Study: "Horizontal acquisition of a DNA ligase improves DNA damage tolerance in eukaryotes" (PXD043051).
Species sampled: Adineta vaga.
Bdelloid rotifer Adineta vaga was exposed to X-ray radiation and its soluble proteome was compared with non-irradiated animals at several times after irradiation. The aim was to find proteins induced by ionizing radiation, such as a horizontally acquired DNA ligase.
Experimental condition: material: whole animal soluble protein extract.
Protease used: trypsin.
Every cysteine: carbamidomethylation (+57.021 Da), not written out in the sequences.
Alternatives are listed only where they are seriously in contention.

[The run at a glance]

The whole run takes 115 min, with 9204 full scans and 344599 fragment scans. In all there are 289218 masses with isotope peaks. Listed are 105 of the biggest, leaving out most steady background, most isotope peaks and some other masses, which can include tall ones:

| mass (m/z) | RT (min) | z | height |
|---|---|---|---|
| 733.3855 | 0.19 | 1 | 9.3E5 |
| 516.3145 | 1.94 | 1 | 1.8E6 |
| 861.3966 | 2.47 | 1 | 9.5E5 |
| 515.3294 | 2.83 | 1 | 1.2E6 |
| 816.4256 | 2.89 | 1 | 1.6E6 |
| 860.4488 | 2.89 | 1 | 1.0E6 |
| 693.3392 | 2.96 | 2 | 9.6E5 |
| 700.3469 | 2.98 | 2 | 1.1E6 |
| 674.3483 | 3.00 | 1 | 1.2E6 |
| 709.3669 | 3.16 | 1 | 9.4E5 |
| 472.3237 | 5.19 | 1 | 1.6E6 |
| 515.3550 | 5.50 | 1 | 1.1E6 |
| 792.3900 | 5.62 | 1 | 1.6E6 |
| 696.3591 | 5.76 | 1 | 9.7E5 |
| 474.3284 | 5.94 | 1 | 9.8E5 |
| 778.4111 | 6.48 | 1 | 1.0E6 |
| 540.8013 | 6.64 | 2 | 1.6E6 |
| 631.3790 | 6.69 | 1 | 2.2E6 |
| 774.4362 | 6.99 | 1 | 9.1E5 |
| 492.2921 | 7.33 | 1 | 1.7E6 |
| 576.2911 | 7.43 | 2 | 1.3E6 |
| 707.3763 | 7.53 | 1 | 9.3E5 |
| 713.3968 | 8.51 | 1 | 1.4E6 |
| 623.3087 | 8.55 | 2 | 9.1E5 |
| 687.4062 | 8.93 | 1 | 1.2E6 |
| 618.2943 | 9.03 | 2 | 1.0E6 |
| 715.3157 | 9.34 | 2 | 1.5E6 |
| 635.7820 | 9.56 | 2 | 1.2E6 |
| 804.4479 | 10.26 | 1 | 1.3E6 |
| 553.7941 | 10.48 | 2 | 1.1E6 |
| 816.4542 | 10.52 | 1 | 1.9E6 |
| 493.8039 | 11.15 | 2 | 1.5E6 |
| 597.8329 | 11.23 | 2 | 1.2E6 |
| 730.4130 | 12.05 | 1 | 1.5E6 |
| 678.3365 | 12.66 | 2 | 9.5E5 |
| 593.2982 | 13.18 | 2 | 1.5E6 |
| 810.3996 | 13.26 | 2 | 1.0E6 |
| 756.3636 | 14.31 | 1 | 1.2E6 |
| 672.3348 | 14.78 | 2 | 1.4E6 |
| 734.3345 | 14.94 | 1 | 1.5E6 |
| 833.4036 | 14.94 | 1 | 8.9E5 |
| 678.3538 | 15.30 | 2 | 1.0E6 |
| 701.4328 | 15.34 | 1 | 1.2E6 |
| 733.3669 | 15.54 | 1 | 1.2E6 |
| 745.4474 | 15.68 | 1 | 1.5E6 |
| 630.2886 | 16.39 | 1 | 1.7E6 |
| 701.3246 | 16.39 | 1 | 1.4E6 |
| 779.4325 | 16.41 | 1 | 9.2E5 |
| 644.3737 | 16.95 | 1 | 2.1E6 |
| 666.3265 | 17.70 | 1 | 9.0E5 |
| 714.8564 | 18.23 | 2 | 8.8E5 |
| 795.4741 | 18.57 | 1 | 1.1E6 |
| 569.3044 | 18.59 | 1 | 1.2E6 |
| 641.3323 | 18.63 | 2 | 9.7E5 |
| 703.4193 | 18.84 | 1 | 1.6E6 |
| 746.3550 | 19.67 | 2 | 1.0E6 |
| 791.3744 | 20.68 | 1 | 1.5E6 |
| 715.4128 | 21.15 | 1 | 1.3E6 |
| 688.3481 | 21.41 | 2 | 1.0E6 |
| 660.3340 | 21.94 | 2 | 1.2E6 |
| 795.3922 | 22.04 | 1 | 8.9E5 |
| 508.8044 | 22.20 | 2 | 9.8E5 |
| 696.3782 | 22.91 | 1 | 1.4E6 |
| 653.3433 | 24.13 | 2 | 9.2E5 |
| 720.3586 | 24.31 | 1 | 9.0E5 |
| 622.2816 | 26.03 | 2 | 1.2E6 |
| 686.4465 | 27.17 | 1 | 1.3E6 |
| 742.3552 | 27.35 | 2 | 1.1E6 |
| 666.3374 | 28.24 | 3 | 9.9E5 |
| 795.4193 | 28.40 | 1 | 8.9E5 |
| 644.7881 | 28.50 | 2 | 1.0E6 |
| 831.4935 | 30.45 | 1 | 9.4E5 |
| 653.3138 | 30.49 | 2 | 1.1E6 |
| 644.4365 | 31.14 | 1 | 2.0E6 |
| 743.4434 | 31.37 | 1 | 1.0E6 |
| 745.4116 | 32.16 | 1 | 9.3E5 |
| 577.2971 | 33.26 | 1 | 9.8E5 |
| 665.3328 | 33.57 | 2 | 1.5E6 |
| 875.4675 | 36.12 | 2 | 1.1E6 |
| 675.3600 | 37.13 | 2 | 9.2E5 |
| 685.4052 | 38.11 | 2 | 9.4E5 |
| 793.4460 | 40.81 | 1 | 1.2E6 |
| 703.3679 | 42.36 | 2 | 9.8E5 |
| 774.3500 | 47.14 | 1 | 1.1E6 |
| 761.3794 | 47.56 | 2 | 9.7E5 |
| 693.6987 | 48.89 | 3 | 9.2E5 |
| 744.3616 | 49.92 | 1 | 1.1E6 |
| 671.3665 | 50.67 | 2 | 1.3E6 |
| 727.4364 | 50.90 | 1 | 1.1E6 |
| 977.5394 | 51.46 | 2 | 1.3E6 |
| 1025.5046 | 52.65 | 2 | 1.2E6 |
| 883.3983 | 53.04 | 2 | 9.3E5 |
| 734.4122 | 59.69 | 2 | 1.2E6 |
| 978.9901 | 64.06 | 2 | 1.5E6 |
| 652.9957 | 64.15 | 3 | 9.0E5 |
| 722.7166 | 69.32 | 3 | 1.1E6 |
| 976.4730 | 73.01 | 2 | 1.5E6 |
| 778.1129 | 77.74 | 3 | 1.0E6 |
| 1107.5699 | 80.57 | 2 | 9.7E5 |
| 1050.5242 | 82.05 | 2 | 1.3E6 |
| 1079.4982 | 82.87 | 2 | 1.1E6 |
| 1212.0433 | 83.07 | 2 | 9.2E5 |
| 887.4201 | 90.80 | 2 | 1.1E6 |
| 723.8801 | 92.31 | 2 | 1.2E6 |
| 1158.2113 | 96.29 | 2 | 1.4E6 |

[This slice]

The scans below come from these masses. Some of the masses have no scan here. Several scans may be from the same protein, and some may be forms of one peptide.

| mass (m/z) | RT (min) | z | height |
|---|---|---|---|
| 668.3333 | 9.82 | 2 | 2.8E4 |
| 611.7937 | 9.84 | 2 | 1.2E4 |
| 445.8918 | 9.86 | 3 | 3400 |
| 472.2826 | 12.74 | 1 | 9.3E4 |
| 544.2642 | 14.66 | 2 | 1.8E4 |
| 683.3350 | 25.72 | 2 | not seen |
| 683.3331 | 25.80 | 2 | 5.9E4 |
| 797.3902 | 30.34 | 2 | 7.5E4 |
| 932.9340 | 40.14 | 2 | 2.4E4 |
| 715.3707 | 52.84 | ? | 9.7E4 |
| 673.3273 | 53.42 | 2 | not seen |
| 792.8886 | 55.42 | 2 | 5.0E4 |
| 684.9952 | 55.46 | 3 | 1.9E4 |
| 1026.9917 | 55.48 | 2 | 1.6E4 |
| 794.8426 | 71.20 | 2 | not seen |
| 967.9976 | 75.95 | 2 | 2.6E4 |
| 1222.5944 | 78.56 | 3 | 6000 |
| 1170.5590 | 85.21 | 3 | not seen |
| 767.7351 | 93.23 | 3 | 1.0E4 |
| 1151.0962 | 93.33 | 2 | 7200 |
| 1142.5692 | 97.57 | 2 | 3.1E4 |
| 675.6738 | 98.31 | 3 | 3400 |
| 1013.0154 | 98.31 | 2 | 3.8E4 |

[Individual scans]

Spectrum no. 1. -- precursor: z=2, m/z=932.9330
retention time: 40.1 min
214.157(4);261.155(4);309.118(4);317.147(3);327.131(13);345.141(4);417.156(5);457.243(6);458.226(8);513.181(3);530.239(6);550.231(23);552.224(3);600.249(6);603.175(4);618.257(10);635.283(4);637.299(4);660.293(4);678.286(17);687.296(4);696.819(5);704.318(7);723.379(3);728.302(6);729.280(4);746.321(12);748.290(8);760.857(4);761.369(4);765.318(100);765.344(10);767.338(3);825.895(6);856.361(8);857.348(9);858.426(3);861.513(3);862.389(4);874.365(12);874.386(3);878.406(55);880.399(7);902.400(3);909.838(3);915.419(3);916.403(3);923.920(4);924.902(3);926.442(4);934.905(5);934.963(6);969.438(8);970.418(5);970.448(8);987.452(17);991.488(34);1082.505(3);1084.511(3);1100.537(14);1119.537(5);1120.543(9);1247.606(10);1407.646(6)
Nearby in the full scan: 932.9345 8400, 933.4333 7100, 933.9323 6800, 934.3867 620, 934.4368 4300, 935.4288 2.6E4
Identified fragments:
  261.155 y2
  550.231 y4
  678.286 y5
  765.318 y6
  878.406 y7
  991.488 y8
  1119.537 y9
  1247.606 y10
  1407.646 y11
  704.318 y11^2+
  760.857 y12^2+
  345.141 b3
  458.226 b4
  618.257 b5
  746.321 b6
  874.365 b7
  987.452 b8
  1100.537 b9
  748.290 y6-NH3
  327.131 b3-H2O
  600.249 b5-H2O
  728.302 b6-H2O
  729.280 b6-NH3
  856.361 b7-H2O
  857.348 b7-NH3
  969.438 b8-H2O
  970.418 b8-NH3
  317.147 a3
  923.920 p-H2O^2+
  417.156 int CQQ
  530.239 int QLCQ
  970.448 b8-H2O M+1
Suggested sequence: ESQLCQQLLSQCENK, 99%

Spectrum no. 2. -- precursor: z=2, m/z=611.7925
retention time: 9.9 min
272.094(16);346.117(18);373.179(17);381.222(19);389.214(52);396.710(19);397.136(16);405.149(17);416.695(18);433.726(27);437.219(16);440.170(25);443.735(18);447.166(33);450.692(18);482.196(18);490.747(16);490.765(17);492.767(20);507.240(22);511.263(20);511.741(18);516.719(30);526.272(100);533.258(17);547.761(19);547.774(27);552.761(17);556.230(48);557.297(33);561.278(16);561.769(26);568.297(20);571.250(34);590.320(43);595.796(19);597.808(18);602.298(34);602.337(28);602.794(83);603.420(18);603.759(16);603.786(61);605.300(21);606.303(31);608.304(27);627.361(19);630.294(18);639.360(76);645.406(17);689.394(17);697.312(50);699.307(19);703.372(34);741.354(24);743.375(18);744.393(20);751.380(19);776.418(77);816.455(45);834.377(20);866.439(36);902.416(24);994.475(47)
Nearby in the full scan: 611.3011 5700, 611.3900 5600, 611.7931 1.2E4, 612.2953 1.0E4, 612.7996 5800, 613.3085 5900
Identified fragments:
  389.214 y3
  526.272 y4
  639.360 y5
  776.418 y6
  561.278 y9^2+
  447.166 b4
  697.312 b6
  834.377 b7
  443.735 y7-H2O^2+
  552.761 y9-NH3^2+
  602.794 p-H2O^2+
  346.117 int GCQ
Suggested sequence: TGCQHLHVDR, 95%

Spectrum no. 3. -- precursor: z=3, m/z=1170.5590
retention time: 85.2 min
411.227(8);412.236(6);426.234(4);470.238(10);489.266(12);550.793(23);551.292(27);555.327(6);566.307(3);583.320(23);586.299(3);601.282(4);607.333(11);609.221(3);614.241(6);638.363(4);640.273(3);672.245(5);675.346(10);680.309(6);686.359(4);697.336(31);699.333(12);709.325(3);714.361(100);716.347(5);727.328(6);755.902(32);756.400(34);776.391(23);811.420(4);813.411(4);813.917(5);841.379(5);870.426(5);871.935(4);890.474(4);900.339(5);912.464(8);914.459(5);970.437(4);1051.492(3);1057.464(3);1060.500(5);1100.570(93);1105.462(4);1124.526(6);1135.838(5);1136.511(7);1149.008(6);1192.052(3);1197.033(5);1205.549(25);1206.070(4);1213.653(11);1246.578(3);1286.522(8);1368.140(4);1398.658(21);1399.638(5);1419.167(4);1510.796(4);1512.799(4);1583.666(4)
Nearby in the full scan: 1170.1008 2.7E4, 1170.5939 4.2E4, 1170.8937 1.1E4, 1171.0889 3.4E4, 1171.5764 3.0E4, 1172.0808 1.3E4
Identified fragments: -
Suggested sequence: not identified

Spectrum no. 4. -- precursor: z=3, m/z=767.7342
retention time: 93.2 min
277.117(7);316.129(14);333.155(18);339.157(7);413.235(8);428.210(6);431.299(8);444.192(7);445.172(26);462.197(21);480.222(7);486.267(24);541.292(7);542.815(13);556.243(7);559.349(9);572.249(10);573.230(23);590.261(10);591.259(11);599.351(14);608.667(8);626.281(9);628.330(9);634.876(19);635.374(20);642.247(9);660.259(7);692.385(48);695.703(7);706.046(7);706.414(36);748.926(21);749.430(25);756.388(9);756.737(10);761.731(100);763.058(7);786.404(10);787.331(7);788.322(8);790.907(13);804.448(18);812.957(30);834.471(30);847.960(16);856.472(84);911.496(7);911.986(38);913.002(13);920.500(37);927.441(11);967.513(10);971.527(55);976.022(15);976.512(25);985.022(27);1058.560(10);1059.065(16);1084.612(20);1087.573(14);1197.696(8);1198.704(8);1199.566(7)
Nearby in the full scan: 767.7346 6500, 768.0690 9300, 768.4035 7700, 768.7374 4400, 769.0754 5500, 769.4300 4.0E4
Identified fragments:
  559.349 y5
  706.414 y6
  834.471 y7
  971.527 y8
  486.267 y8^2+
  1084.612 y9
  542.815 y9^2+
  1197.696 y10
  599.351 y10^2+
  634.876 y11^2+
  692.385 y12^2+
  748.926 y13^2+
  812.957 y14^2+
  856.472 y15^2+
  920.500 y16^2+
  985.022 y17^2+
  1058.560 y18^2+
  333.155 b3
  462.197 b4
  590.261 b5
  804.448 y14-NH3^2+
  847.960 y15-NH3^2+
  911.496 y16-H2O^2+
  911.986 y16-NH3^2+
  976.022 y17-H2O^2+
  976.512 y17-NH3^2+
  316.129 b3-NH3
  444.192 b4-H2O
  445.172 b4-NH3
  572.249 b5-H2O
  573.230 b5-NH3
  660.259 b6-NH3
  787.331 b7-H2O
  788.322 b7-NH3
  1199.566 b11-H2O
  927.441 b16-H2O^2+
  761.731 p-H2O^3+
  277.117 int FE
  413.235 int IDAL
  428.210 int QIDA
  635.374 y11^2+ M+1
  749.430 y13^2+ M+1
  1059.065 y18^2+ M+1
  1198.704 y10 M+1
Suggested sequence: QGFEQSQIDALLHQFEIGIK, 99%

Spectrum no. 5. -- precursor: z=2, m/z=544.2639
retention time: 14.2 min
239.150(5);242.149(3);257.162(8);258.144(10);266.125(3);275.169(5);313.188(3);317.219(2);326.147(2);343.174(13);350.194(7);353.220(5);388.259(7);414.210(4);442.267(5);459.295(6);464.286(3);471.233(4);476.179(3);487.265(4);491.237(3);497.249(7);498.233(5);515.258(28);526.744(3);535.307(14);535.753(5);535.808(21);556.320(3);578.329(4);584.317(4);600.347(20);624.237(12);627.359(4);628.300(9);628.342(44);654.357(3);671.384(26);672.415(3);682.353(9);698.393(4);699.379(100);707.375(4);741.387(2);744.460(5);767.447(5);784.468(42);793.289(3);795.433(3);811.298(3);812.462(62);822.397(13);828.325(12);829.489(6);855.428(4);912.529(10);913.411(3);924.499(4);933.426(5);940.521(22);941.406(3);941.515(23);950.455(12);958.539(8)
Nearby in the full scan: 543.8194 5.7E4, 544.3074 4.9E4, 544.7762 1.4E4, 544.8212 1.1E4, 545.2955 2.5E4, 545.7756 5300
Identified fragments:
  317.219 y3
  464.286 y4
  578.329 y5
  707.375 y6
  822.397 y7
  950.455 y8
  266.125 b2
  624.237 b5
  828.325 b7
  941.406 b8
  933.426 y8-NH3
  811.298 b7-NH3
  913.411 a8
  535.753 p-NH3^2+
Suggested sequence: HQDENFGLK, 90%

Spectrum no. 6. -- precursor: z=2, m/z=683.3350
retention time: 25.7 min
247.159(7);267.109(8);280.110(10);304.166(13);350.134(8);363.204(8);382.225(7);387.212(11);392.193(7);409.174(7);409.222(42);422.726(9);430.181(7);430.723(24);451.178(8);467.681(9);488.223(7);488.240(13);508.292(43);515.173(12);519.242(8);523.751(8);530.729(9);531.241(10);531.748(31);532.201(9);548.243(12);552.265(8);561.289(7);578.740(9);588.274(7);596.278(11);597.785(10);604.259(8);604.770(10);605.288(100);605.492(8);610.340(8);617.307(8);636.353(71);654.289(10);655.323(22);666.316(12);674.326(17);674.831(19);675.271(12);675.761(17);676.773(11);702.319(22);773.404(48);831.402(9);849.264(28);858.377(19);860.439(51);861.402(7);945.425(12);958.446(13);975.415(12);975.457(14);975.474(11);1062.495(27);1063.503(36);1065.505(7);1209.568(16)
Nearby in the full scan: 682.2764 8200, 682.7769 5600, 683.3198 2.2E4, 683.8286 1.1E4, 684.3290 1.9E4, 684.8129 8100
Identified fragments:
  409.222 y3
  508.292 y4
  636.353 y5
  773.404 y6
  387.212 y6^2+
  860.439 y7
  430.723 y7^2+
  975.457 y8
  488.240 y8^2+
  1062.495 y9
  531.748 y9^2+
  1209.568 y10
  605.288 y10^2+
  304.166 b3
  858.377 b8
  596.278 b11^2+
  392.193 y3-NH3
  958.446 y8-NH3
  488.223 b5-H2O
  674.326 p-H2O^2+
  674.831 p-NH3^2+
  350.134 int FSD
  1063.503 y9 M+1
Suggested sequence: GVFSDSHQVYAR, 99%

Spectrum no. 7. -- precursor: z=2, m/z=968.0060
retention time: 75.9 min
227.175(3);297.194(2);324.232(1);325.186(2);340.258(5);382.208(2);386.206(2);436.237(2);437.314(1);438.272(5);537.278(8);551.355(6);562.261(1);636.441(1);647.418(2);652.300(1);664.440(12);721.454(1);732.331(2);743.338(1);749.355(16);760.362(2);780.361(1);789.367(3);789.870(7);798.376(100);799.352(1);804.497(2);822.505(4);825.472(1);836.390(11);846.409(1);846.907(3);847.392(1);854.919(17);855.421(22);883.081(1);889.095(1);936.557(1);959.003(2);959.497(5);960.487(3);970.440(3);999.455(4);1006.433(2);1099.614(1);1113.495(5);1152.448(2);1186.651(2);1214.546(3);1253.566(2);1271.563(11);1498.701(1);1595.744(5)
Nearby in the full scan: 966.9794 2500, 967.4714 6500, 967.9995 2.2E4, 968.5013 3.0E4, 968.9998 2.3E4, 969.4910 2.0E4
Identified fragments:
  537.278 y5
  652.300 y6
  749.355 y7
  836.390 y8
  999.455 y9
  1113.495 y10
  1214.546 y11
  1271.563 y12
  1498.701 y14
  1595.744 y15
  798.376 y15^2+
  854.919 y16^2+
  227.175 b2
  340.258 b3
  437.314 b4
  551.355 b5
  664.440 b6
  721.454 b7
  822.505 b8
  936.557 b9
  1099.614 b10
  1186.651 b11
  732.331 y7-NH3
  1253.566 y12-H2O
  789.367 y15-H2O^2+
  789.870 y15-NH3^2+
  846.409 y16-NH3^2+
  647.418 b6-NH3
  804.497 b8-H2O
  636.441 a6
  959.003 p-H2O^2+
  959.497 p-NH3^2+
  325.186 int IPN
  382.208 int PNIG
  386.206 int NIGT
  438.272 int IIPN
  855.421 y16^2+ M+1
Suggested sequence: LIIPNIGTNYSPDTGFGR, 99%

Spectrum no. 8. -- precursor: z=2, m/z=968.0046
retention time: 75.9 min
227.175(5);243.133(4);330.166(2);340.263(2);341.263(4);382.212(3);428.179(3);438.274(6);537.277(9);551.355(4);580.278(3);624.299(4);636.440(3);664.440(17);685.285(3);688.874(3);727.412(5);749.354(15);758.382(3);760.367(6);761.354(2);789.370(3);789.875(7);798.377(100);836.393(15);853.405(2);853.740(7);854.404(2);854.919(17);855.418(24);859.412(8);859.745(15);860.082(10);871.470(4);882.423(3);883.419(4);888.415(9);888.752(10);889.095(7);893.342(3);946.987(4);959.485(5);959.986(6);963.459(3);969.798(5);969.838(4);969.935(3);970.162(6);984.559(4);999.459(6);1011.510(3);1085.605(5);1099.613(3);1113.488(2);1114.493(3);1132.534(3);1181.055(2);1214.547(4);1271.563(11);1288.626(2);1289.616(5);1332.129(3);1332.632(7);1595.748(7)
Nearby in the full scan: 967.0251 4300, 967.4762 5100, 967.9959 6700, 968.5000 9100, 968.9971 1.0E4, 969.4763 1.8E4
The same precursor as scan 7 and at about the same time. The peaks in common include that scan's y8, y9, y10, y11, y12, y15, y15^2+ and y16^2+.
Identified fragments:
  537.277 y5
  749.354 y7
  836.393 y8
  999.459 y9
  1113.488 y10
  1214.547 y11
  1271.563 y12
  1595.748 y15
  798.377 y15^2+
  854.919 y16^2+
  227.175 b2
  340.263 b3
  551.355 b5
  664.440 b6
  1099.613 b10
  789.370 y15-H2O^2+
  636.440 a6
  959.485 p-NH3^2+
  438.274 int IIPN
  855.418 y16^2+ M+1
  959.986 p-NH3^2+ M+1
  1114.493 y10 M+1
Suggested sequence: LIIPNIGTNYSPDTGFGR, 99%

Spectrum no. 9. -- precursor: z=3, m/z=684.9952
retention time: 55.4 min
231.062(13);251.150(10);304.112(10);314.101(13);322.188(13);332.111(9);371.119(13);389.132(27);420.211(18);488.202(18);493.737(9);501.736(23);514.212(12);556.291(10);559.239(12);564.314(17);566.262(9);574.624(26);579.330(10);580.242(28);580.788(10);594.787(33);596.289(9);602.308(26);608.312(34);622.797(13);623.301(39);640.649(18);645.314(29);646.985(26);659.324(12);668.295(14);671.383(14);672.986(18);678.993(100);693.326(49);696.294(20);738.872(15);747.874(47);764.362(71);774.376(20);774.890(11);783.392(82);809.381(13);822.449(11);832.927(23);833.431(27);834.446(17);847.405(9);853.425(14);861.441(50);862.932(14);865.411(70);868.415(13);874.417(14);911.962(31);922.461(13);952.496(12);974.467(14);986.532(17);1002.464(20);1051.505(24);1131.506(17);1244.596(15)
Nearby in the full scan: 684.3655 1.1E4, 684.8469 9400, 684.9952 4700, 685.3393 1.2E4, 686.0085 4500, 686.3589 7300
Identified fragments:
  420.211 y4
  580.242 y5
  693.326 y6
  764.362 y7
  865.411 y8
  1002.464 y9
  501.736 y9^2+
  1131.506 y10
  566.262 y10^2+
  1244.596 y11
  622.797 y11^2+
  747.874 y13^2+
  783.392 y14^2+
  832.927 y15^2+
  861.441 y16^2+
  574.624 y16^3+
  911.962 y17^2+
  608.312 y17^3+
  231.062 b2
  332.111 b3
  389.132 b4
  488.202 b5
  559.239 b6
  696.294 b7
  809.381 b8
  922.461 b9
  1051.505 b10
  594.787 b11^2+
  645.314 b12^2+
  847.405 y8-H2O
  738.872 y13-H2O^2+
  774.376 y14-H2O^2+
  774.890 y14-NH3^2+
  314.101 b3-H2O
  371.119 b4-H2O
  304.112 a3
  678.993 p-H2O^3+
  251.150 int HI
  322.188 int AHI
  833.431 y15^2+ M+1
Suggested sequence: DDTGVAHILEHTALCGSEK, 99%

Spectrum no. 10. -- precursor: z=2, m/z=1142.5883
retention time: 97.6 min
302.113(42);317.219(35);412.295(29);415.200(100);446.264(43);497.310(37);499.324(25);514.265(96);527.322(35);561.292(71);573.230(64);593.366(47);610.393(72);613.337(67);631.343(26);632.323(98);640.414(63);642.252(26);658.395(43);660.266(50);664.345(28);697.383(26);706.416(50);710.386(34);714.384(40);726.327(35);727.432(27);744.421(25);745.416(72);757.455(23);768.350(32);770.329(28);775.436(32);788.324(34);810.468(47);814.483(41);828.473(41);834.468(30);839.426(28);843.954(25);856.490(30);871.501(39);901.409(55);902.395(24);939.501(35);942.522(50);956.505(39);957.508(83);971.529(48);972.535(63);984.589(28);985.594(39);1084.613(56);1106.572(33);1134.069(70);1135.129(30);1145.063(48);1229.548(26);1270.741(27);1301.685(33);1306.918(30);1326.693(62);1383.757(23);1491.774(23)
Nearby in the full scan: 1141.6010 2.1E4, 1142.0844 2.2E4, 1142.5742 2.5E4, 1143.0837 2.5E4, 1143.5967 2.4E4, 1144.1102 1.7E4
Against scan 4, the neutral mass is about 17.02 Da lighter. Shared peaks include that scan's y6, y7, y8 and y9. Moved by the same mass: that scan's b5 to 573.230.
Identified fragments:
  317.219 y3
  706.416 y6
  834.468 y7
  971.529 y8
  1084.613 y9
  1383.757 y12
  573.230 b5
  660.266 b6
  788.324 b7
  901.409 b8
  412.295 y4-H2O
  642.252 b6-H2O
  1134.069 p-NH3^2+
Suggested sequence: [Gln->pyro-Glu]-QGFEQSQIDALLHQFEIGIK, 90%
Another precursor seems to contribute: AVLVNIFGGIVNCAIIANGIEK/2 at m/z 1143.14, with y4 446.264, b5 497.310, b6 610.393, y6 631.343, y7 744.421, b8 814.483, b9 871.501, b10 984.589, y12 1301.685

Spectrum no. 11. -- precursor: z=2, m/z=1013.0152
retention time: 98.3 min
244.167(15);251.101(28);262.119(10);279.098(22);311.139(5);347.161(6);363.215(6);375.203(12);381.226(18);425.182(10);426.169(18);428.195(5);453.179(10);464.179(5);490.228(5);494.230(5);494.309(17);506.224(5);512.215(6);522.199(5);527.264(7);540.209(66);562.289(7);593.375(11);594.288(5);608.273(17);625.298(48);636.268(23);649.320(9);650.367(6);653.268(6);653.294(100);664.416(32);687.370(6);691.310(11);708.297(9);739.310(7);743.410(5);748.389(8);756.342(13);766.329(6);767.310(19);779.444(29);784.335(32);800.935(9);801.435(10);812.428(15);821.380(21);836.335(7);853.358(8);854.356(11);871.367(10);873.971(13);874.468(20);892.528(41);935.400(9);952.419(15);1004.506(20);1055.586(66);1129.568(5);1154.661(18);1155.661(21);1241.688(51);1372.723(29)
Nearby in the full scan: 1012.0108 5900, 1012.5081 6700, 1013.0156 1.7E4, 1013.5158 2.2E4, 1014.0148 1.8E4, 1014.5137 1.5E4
Identified fragments:
  244.167 y2
  381.226 y3
  494.309 y4
  593.375 y5
  664.416 y6
  779.444 y7
  892.528 y8
  1055.586 y9
  1154.661 y10
  1241.688 y11
  1372.723 y12
  743.410 y13^2+
  873.971 y15^2+
  279.098 b2
  426.169 b3
  540.209 b4
  653.294 b5
  784.335 b6
  871.367 b7
  363.215 y3-H2O
  522.199 b4-H2O
  636.268 b5-NH3
  766.329 b6-H2O
  767.310 b6-NH3
  853.358 b7-H2O
  952.419 b8-H2O
  251.101 a2
  512.215 a4
  625.298 a5
  756.342 a6
  1004.506 p-NH3^2+
  262.119 int FN
  311.139 int YF
  375.203 int FNL
  425.182 int YFN
  874.468 y15^2+ M+1
  1155.661 y10 M+1
Suggested sequence: DYFNLMSVYLDAVLHPK, 99%

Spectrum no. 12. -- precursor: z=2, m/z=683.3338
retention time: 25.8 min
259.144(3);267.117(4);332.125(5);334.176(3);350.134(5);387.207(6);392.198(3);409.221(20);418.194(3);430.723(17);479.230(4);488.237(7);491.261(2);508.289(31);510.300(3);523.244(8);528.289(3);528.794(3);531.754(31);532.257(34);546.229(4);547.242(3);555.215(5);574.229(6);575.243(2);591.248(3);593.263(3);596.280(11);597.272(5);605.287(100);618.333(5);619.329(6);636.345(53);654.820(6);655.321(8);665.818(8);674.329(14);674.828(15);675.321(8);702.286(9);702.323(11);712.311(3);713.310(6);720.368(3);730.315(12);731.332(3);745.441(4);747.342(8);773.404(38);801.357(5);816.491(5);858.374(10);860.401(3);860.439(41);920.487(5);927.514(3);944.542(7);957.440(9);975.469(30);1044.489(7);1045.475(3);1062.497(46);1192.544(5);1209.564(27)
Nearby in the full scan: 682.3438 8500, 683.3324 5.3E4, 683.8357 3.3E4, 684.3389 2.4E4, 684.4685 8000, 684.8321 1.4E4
The same precursor as scan 6 and at about the same time. Shared peaks include scan 6's y7, y7^2+, y8, y8^2+, y9, y9^2+, y10 and y10^2+.
Identified fragments:
  409.221 y3
  508.289 y4
  636.345 y5
  773.404 y6
  387.207 y6^2+
  860.439 y7
  430.723 y7^2+
  975.469 y8
  488.237 y8^2+
  1062.497 y9
  531.754 y9^2+
  1209.564 y10
  605.287 y10^2+
  654.820 y11^2+
  593.263 b6
  730.315 b7
  858.374 b8
  957.440 b9
  479.230 b9^2+
  596.280 b11^2+
  392.198 y3-NH3
  491.261 y4-NH3
  619.329 y5-NH3
  1044.489 y9-H2O
  1045.475 y9-NH3
  523.244 y9-NH3^2+
  1192.544 y10-NH3
  575.243 b6-H2O
  712.311 b7-H2O
  702.323 a7
  674.329 p-H2O^2+
  674.828 p-NH3^2+
  332.125 int FSD-H2O
  334.176 int VFS
  350.134 int FSD
  532.257 y9^2+ M+1
  655.321 y11^2+ M+1
Suggested sequence: GVFSDSHQVYAR, 99%

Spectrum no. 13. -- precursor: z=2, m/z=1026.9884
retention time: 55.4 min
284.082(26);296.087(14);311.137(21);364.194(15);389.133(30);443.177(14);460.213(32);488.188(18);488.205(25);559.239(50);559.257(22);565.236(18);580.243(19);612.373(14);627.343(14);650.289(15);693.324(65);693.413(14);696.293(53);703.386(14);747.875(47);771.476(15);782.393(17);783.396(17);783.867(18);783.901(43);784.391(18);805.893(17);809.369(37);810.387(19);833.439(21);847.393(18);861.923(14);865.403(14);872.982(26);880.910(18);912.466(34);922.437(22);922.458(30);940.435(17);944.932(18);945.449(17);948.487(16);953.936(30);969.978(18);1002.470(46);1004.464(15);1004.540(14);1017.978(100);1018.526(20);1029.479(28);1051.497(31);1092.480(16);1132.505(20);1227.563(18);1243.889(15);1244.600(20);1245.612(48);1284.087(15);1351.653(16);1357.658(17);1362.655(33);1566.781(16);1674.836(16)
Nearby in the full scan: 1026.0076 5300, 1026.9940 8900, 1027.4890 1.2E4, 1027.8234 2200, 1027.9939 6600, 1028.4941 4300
Same neutral mass as scan 9, in a different charge state and at about the same time. Recurring here: that scan's b10, y5, y6, y8, y9, y11, y13^2+ and y14^2+.
Identified fragments:
  580.243 y5
  693.324 y6
  865.403 y8
  1002.470 y9
  1244.600 y11
  1357.658 y12
  747.875 y13^2+
  783.396 y14^2+
  389.133 b4
  488.205 b5
  559.239 b6
  696.293 b7
  809.369 b8
  922.458 b9
  1051.497 b10
  953.936 b18^2+
  847.393 y8-H2O
  1227.563 y11-NH3
  944.932 b18-H2O^2+
  1017.978 p-H2O^2+
Suggested sequence: DDTGVAHILEHTALCGSEK, 99%

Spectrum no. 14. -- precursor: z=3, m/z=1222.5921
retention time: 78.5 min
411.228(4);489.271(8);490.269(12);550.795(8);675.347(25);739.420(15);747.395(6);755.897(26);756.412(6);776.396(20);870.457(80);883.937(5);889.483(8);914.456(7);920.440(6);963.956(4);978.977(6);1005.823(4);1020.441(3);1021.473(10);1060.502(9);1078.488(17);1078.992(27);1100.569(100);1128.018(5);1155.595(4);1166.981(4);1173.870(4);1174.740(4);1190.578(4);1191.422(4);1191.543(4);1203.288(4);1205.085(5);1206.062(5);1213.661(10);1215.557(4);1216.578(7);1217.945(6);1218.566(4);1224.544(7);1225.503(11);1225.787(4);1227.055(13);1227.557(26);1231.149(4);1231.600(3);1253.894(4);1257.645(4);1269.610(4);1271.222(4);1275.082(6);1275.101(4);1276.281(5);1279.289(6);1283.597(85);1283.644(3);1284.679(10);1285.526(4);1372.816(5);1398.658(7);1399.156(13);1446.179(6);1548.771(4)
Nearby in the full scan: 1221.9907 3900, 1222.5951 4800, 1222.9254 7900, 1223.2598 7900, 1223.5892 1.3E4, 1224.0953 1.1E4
Identified fragments: -
Suggested sequence: none found

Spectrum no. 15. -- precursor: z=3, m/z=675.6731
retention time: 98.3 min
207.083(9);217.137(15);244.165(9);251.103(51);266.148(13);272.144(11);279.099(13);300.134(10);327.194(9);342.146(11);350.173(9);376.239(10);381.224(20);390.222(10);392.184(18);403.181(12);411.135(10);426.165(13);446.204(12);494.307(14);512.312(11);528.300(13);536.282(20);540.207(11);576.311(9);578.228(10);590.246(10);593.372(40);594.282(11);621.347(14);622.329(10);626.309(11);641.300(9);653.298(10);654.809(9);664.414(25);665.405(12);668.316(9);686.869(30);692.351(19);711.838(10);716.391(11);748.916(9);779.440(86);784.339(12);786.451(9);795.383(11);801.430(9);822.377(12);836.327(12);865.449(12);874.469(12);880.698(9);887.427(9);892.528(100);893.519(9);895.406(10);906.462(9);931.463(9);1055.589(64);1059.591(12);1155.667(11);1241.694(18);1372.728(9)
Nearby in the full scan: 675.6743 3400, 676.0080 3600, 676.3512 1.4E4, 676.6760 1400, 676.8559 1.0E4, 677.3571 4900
The same neutral mass as scan 11, at another charge and at about the same time. The peaks in common include scan 11's y4, y5, y6, y7, y8, y9, y11 and y12.
Identified fragments:
  244.165 y2
  381.224 y3
  494.307 y4
  593.372 y5
  664.414 y6
  779.440 y7
  390.222 y7^2+
  892.528 y8
  1055.589 y9
  528.300 y9^2+
  1241.694 y11
  621.347 y11^2+
  1372.728 y12
  686.869 y12^2+
  279.099 b2
  426.165 b3
  540.207 b4
  653.298 b5
  784.339 b6
  865.449 y15-NH3^2+
  931.463 b16-NH3^2+
  251.103 a2
  350.173 int SVY
  392.184 int YLD
  446.204 int NLMS
Suggested sequence: DYFNLMSVYLDAVLHPK, 99%

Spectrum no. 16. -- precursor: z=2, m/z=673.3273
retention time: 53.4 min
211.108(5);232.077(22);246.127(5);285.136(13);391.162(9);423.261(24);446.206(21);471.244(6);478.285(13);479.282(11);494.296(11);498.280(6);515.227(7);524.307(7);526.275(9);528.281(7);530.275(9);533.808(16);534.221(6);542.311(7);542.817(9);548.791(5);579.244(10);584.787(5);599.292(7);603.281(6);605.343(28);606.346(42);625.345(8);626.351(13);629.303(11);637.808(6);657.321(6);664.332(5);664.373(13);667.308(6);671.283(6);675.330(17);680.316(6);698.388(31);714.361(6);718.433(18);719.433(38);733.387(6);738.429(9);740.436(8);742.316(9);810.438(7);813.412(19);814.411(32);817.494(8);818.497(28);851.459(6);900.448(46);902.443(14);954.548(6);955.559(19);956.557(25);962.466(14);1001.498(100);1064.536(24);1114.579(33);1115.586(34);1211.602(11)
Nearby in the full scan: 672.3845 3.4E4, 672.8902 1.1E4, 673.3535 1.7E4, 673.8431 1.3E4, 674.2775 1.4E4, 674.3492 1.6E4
Identified fragments:
  423.261 y3
  494.296 y4
  698.388 y6
  813.412 y7
  900.448 y8
  1001.498 y9
  1114.579 y10
  637.808 y11^2+
  232.077 b2
  446.206 b4
  548.791 y10-H2O^2+
  629.303 y11-NH3^2+
  515.227 b5-H2O
  391.162 int DGFA
  1115.586 y10 M+1
Suggested sequence: ACITSDGFAYLK, 99%
Another precursor seems to contribute: FIQHVIPVFSR/2 at m/z 671.89, with b4 526.275, y5 605.343, b5 625.345, b6 738.429, y7 817.494, y8 954.548

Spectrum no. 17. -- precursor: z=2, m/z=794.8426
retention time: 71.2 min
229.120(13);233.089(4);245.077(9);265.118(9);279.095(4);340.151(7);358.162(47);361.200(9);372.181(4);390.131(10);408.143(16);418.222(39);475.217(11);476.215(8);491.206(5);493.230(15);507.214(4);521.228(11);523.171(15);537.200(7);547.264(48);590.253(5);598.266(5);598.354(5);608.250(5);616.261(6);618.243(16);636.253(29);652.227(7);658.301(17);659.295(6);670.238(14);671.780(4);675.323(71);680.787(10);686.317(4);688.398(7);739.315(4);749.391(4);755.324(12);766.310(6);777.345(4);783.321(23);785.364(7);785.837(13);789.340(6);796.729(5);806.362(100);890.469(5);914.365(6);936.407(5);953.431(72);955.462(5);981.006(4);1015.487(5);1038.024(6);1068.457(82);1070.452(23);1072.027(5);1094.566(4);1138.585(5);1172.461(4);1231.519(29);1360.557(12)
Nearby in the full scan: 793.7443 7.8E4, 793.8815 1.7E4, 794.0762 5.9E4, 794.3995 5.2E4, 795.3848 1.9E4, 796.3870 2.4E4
Identified fragments:
  361.200 y2
  418.222 y3
  547.264 y4
  675.323 y5
  806.362 y6
  953.431 y7
  1068.457 y8
  1231.519 y9
  616.261 y9^2+
  1360.557 y10
  680.787 y10^2+
  229.120 b2
  358.162 b3
  521.228 b4
  636.253 b5
  783.321 b6
  914.365 b7
  658.301 y5-NH3
  789.340 y6-NH3
  936.407 y7-NH3
  671.780 y10-H2O^2+
  340.151 b3-H2O
  618.243 b5-H2O
  493.230 a4
  755.324 a6
  785.837 p-H2O^2+
  245.077 int DE
  390.131 int DEY-H2O
  408.143 int DEY
  523.171 int DEYD
Suggested sequence: LDEYDFMQEGWR, 99%

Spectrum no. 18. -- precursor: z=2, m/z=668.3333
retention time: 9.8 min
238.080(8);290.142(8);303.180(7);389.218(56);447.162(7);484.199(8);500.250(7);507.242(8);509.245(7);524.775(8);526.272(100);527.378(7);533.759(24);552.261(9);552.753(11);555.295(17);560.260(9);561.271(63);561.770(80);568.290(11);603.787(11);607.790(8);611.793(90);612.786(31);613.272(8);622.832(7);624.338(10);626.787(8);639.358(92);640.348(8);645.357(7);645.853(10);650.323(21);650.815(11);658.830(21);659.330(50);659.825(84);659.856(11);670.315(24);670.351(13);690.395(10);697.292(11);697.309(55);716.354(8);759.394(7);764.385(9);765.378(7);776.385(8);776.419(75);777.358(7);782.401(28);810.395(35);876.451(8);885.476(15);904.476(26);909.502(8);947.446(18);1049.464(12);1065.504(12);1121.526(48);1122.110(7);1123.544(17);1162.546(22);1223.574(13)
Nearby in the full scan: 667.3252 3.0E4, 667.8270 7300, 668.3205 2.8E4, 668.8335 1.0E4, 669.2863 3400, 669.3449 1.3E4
Relative to scan 2, this peptide measures about 113.08 Da heavier. Shared peaks include scan 2's y3, y4, y5, y6 and y9^2+. Moved by the same mass: that scan's b4 to 560.260 (b5 here), b6 to 810.395 (b7 here), b7 to 947.446 (b8 here).
Identified fragments:
  290.142 y2
  389.218 y3
  526.272 y4
  639.358 y5
  776.419 y6
  904.476 y7
  1121.526 y9
  561.271 y9^2+
  611.793 y10^2+
  560.260 b5
  697.309 b6
  810.395 b7
  947.446 b8
  509.245 y4-NH3
  759.394 y6-NH3
  552.261 y9-H2O^2+
  552.753 y9-NH3^2+
  782.401 a7
  659.330 p-H2O^2+
  659.825 p-NH3^2+
  561.770 y9^2+ M+1
Suggested sequence: LTGCQHLHVDR, 65%; alternatively LTGCQHIHVDR, 35%
These differ only by I and L, which have the same mass.

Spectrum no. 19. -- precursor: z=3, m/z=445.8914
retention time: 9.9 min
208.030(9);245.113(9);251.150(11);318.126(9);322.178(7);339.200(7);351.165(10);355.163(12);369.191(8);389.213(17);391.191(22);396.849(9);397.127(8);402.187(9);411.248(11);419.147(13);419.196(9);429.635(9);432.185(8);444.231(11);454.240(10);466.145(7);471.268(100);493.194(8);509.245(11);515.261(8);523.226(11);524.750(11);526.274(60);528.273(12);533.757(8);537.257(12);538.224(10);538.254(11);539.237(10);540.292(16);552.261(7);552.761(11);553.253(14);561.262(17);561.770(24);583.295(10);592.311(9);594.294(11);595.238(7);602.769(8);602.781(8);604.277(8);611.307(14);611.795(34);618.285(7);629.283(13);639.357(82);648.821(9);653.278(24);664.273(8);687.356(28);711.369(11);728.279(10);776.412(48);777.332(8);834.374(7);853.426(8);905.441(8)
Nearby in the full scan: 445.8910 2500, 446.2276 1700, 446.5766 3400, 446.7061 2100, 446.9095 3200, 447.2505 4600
Relative to scan 2, this peptide measures about 113.08 Da heavier. Recurring here: scan 2's y3, y4, y5 and y6.
Identified fragments:
  389.213 y3
  526.274 y4
  639.357 y5
  776.412 y6
  561.262 y9^2+
  611.795 y10^2+
  432.185 b4
  509.245 y4-NH3
  444.231 y7-NH3^2+
  552.261 y9-H2O^2+
  552.761 y9-NH3^2+
  602.781 y10-H2O^2+
  539.237 int CQHL
Suggested sequence: LTGCQHLHVDR, 65%; alternatively LTGCQHIHVDR, 35%
These differ only by I and L, which have the same mass.

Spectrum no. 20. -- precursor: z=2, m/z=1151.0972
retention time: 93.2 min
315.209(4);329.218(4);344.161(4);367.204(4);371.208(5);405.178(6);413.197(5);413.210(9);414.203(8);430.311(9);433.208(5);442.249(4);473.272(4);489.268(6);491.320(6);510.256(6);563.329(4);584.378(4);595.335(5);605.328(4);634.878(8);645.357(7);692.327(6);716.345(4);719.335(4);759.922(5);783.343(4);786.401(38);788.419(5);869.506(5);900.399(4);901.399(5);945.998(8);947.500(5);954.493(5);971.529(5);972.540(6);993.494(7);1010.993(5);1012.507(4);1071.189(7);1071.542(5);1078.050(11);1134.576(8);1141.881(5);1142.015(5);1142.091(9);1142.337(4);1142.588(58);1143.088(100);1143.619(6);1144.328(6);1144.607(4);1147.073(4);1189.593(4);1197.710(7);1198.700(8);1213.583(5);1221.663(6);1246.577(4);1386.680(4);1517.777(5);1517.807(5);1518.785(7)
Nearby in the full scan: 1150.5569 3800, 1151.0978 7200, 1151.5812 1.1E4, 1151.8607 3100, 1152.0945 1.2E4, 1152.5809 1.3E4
Same neutral mass as scan 4, at another charge and at about the same time. Recurring here: that scan's y8, y10 and y11^2+.
Identified fragments:
  430.311 y4
  971.529 y8
  1197.710 y10
  634.878 y11^2+
  1078.050 b19^2+
  954.493 y8-NH3
  901.399 b8-NH3
  1012.507 b18-H2O^2+
  1142.091 p-H2O^2+
  1142.588 p-NH3^2+
  344.161 int QSQ
  405.178 int FEQ
  413.197 int HQF
  972.540 y8 M+1
  1143.088 p-NH3^2+ M+1
Suggested sequence: QGFEQSQIDALLHQFEIGIK, 70%; alternatively M[Oxidation]LRNSTRTSQRPGSAVNNAPK, 10%
Different peptides fit this precursor.

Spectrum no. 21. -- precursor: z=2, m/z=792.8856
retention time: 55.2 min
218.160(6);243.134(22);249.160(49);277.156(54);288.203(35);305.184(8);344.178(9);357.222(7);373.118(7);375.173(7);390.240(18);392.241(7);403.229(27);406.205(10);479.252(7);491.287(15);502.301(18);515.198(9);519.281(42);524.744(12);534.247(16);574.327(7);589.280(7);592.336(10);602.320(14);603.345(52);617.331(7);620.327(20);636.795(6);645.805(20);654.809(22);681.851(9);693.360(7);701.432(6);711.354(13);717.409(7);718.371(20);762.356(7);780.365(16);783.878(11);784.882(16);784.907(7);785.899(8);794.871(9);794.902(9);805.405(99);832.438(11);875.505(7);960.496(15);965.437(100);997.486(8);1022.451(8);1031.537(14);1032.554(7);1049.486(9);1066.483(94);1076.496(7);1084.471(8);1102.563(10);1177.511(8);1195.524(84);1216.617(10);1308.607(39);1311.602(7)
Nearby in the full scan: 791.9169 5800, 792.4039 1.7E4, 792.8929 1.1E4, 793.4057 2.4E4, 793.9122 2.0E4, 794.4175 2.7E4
Identified fragments: -
Suggested sequence: unassigned

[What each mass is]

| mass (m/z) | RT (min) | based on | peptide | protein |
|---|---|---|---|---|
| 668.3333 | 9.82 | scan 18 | LTGCQHLHVDR (I or L uncertain) | Presequence protease, mitochondrial (A0A814AWS3) |
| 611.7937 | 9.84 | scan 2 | TGCQHLHVDR | Presequence protease, mitochondrial (A0A814AWS3) |
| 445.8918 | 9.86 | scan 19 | LTGCQHLHVDR (I or L uncertain) | Presequence protease, mitochondrial (A0A814AWS3) |
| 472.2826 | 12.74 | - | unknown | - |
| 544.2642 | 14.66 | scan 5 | HQDENFGLK | Presequence protease, mitochondrial (A0A814AWS3) |
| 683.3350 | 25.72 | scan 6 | GVFSDSHQVYAR | Presequence protease, mitochondrial (A0A814AWS3) |
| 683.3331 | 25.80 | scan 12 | GVFSDSHQVYAR | Presequence protease, mitochondrial (A0A814AWS3) |
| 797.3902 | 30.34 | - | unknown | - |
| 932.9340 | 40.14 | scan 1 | ESQLCQQLLSQCENK | Presequence protease, mitochondrial (A0A814AWS3) |
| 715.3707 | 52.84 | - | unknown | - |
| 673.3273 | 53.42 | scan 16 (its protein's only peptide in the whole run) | ACITSDGFAYLK | Uncharacterized protein (A0A814XKX0) (rests on one peptide) |
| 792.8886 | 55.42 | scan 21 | unknown | - |
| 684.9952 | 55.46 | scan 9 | DDTGVAHILEHTALCGSEK | Presequence protease, mitochondrial (A0A814AWS3) |
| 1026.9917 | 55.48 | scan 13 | DDTGVAHILEHTALCGSEK | Presequence protease, mitochondrial (A0A814AWS3) |
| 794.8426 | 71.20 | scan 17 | LDEYDFMQEGWR | Presequence protease, mitochondrial (A0A814AWS3) |
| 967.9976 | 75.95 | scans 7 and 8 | LIIPNIGTNYSPDTGFGR | Presequence protease, mitochondrial (A0A814AWS3) |
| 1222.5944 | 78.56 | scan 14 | unknown | - |
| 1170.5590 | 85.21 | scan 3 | unknown | - |
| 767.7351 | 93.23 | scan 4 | QGFEQSQIDALLHQFEIGIK | Presequence protease, mitochondrial (A0A814AWS3) |
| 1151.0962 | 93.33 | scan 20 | QGFEQSQIDALLHQFEIGIK (uncertain) | Presequence protease, mitochondrial (A0A814AWS3), if the peptide is right |
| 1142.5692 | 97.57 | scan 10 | [Gln->pyro-Glu]-QGFEQSQIDALLHQFEIGIK | Presequence protease, mitochondrial (A0A814AWS3) |
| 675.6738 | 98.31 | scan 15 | DYFNLMSVYLDAVLHPK | Presequence protease, mitochondrial (A0A814AWS3) |
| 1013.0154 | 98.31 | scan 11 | DYFNLMSVYLDAVLHPK | Presequence protease, mitochondrial (A0A814AWS3) |

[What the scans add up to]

- Scans 1, 2, 4, 5, 6, 7, 8, 9, 10, 11, 12, 13, 15, 17, 18 and 19: 10 peptides of Presequence protease, mitochondrial (EDS130_LOCUS10607, A0A814AWS3, Adineta ricciae). These scans cover residues 67-77, 94-112, 151-179, 204-215, 363-380, 416-444 and 516-530 of its 619 residues. Scan 20 may belong here too.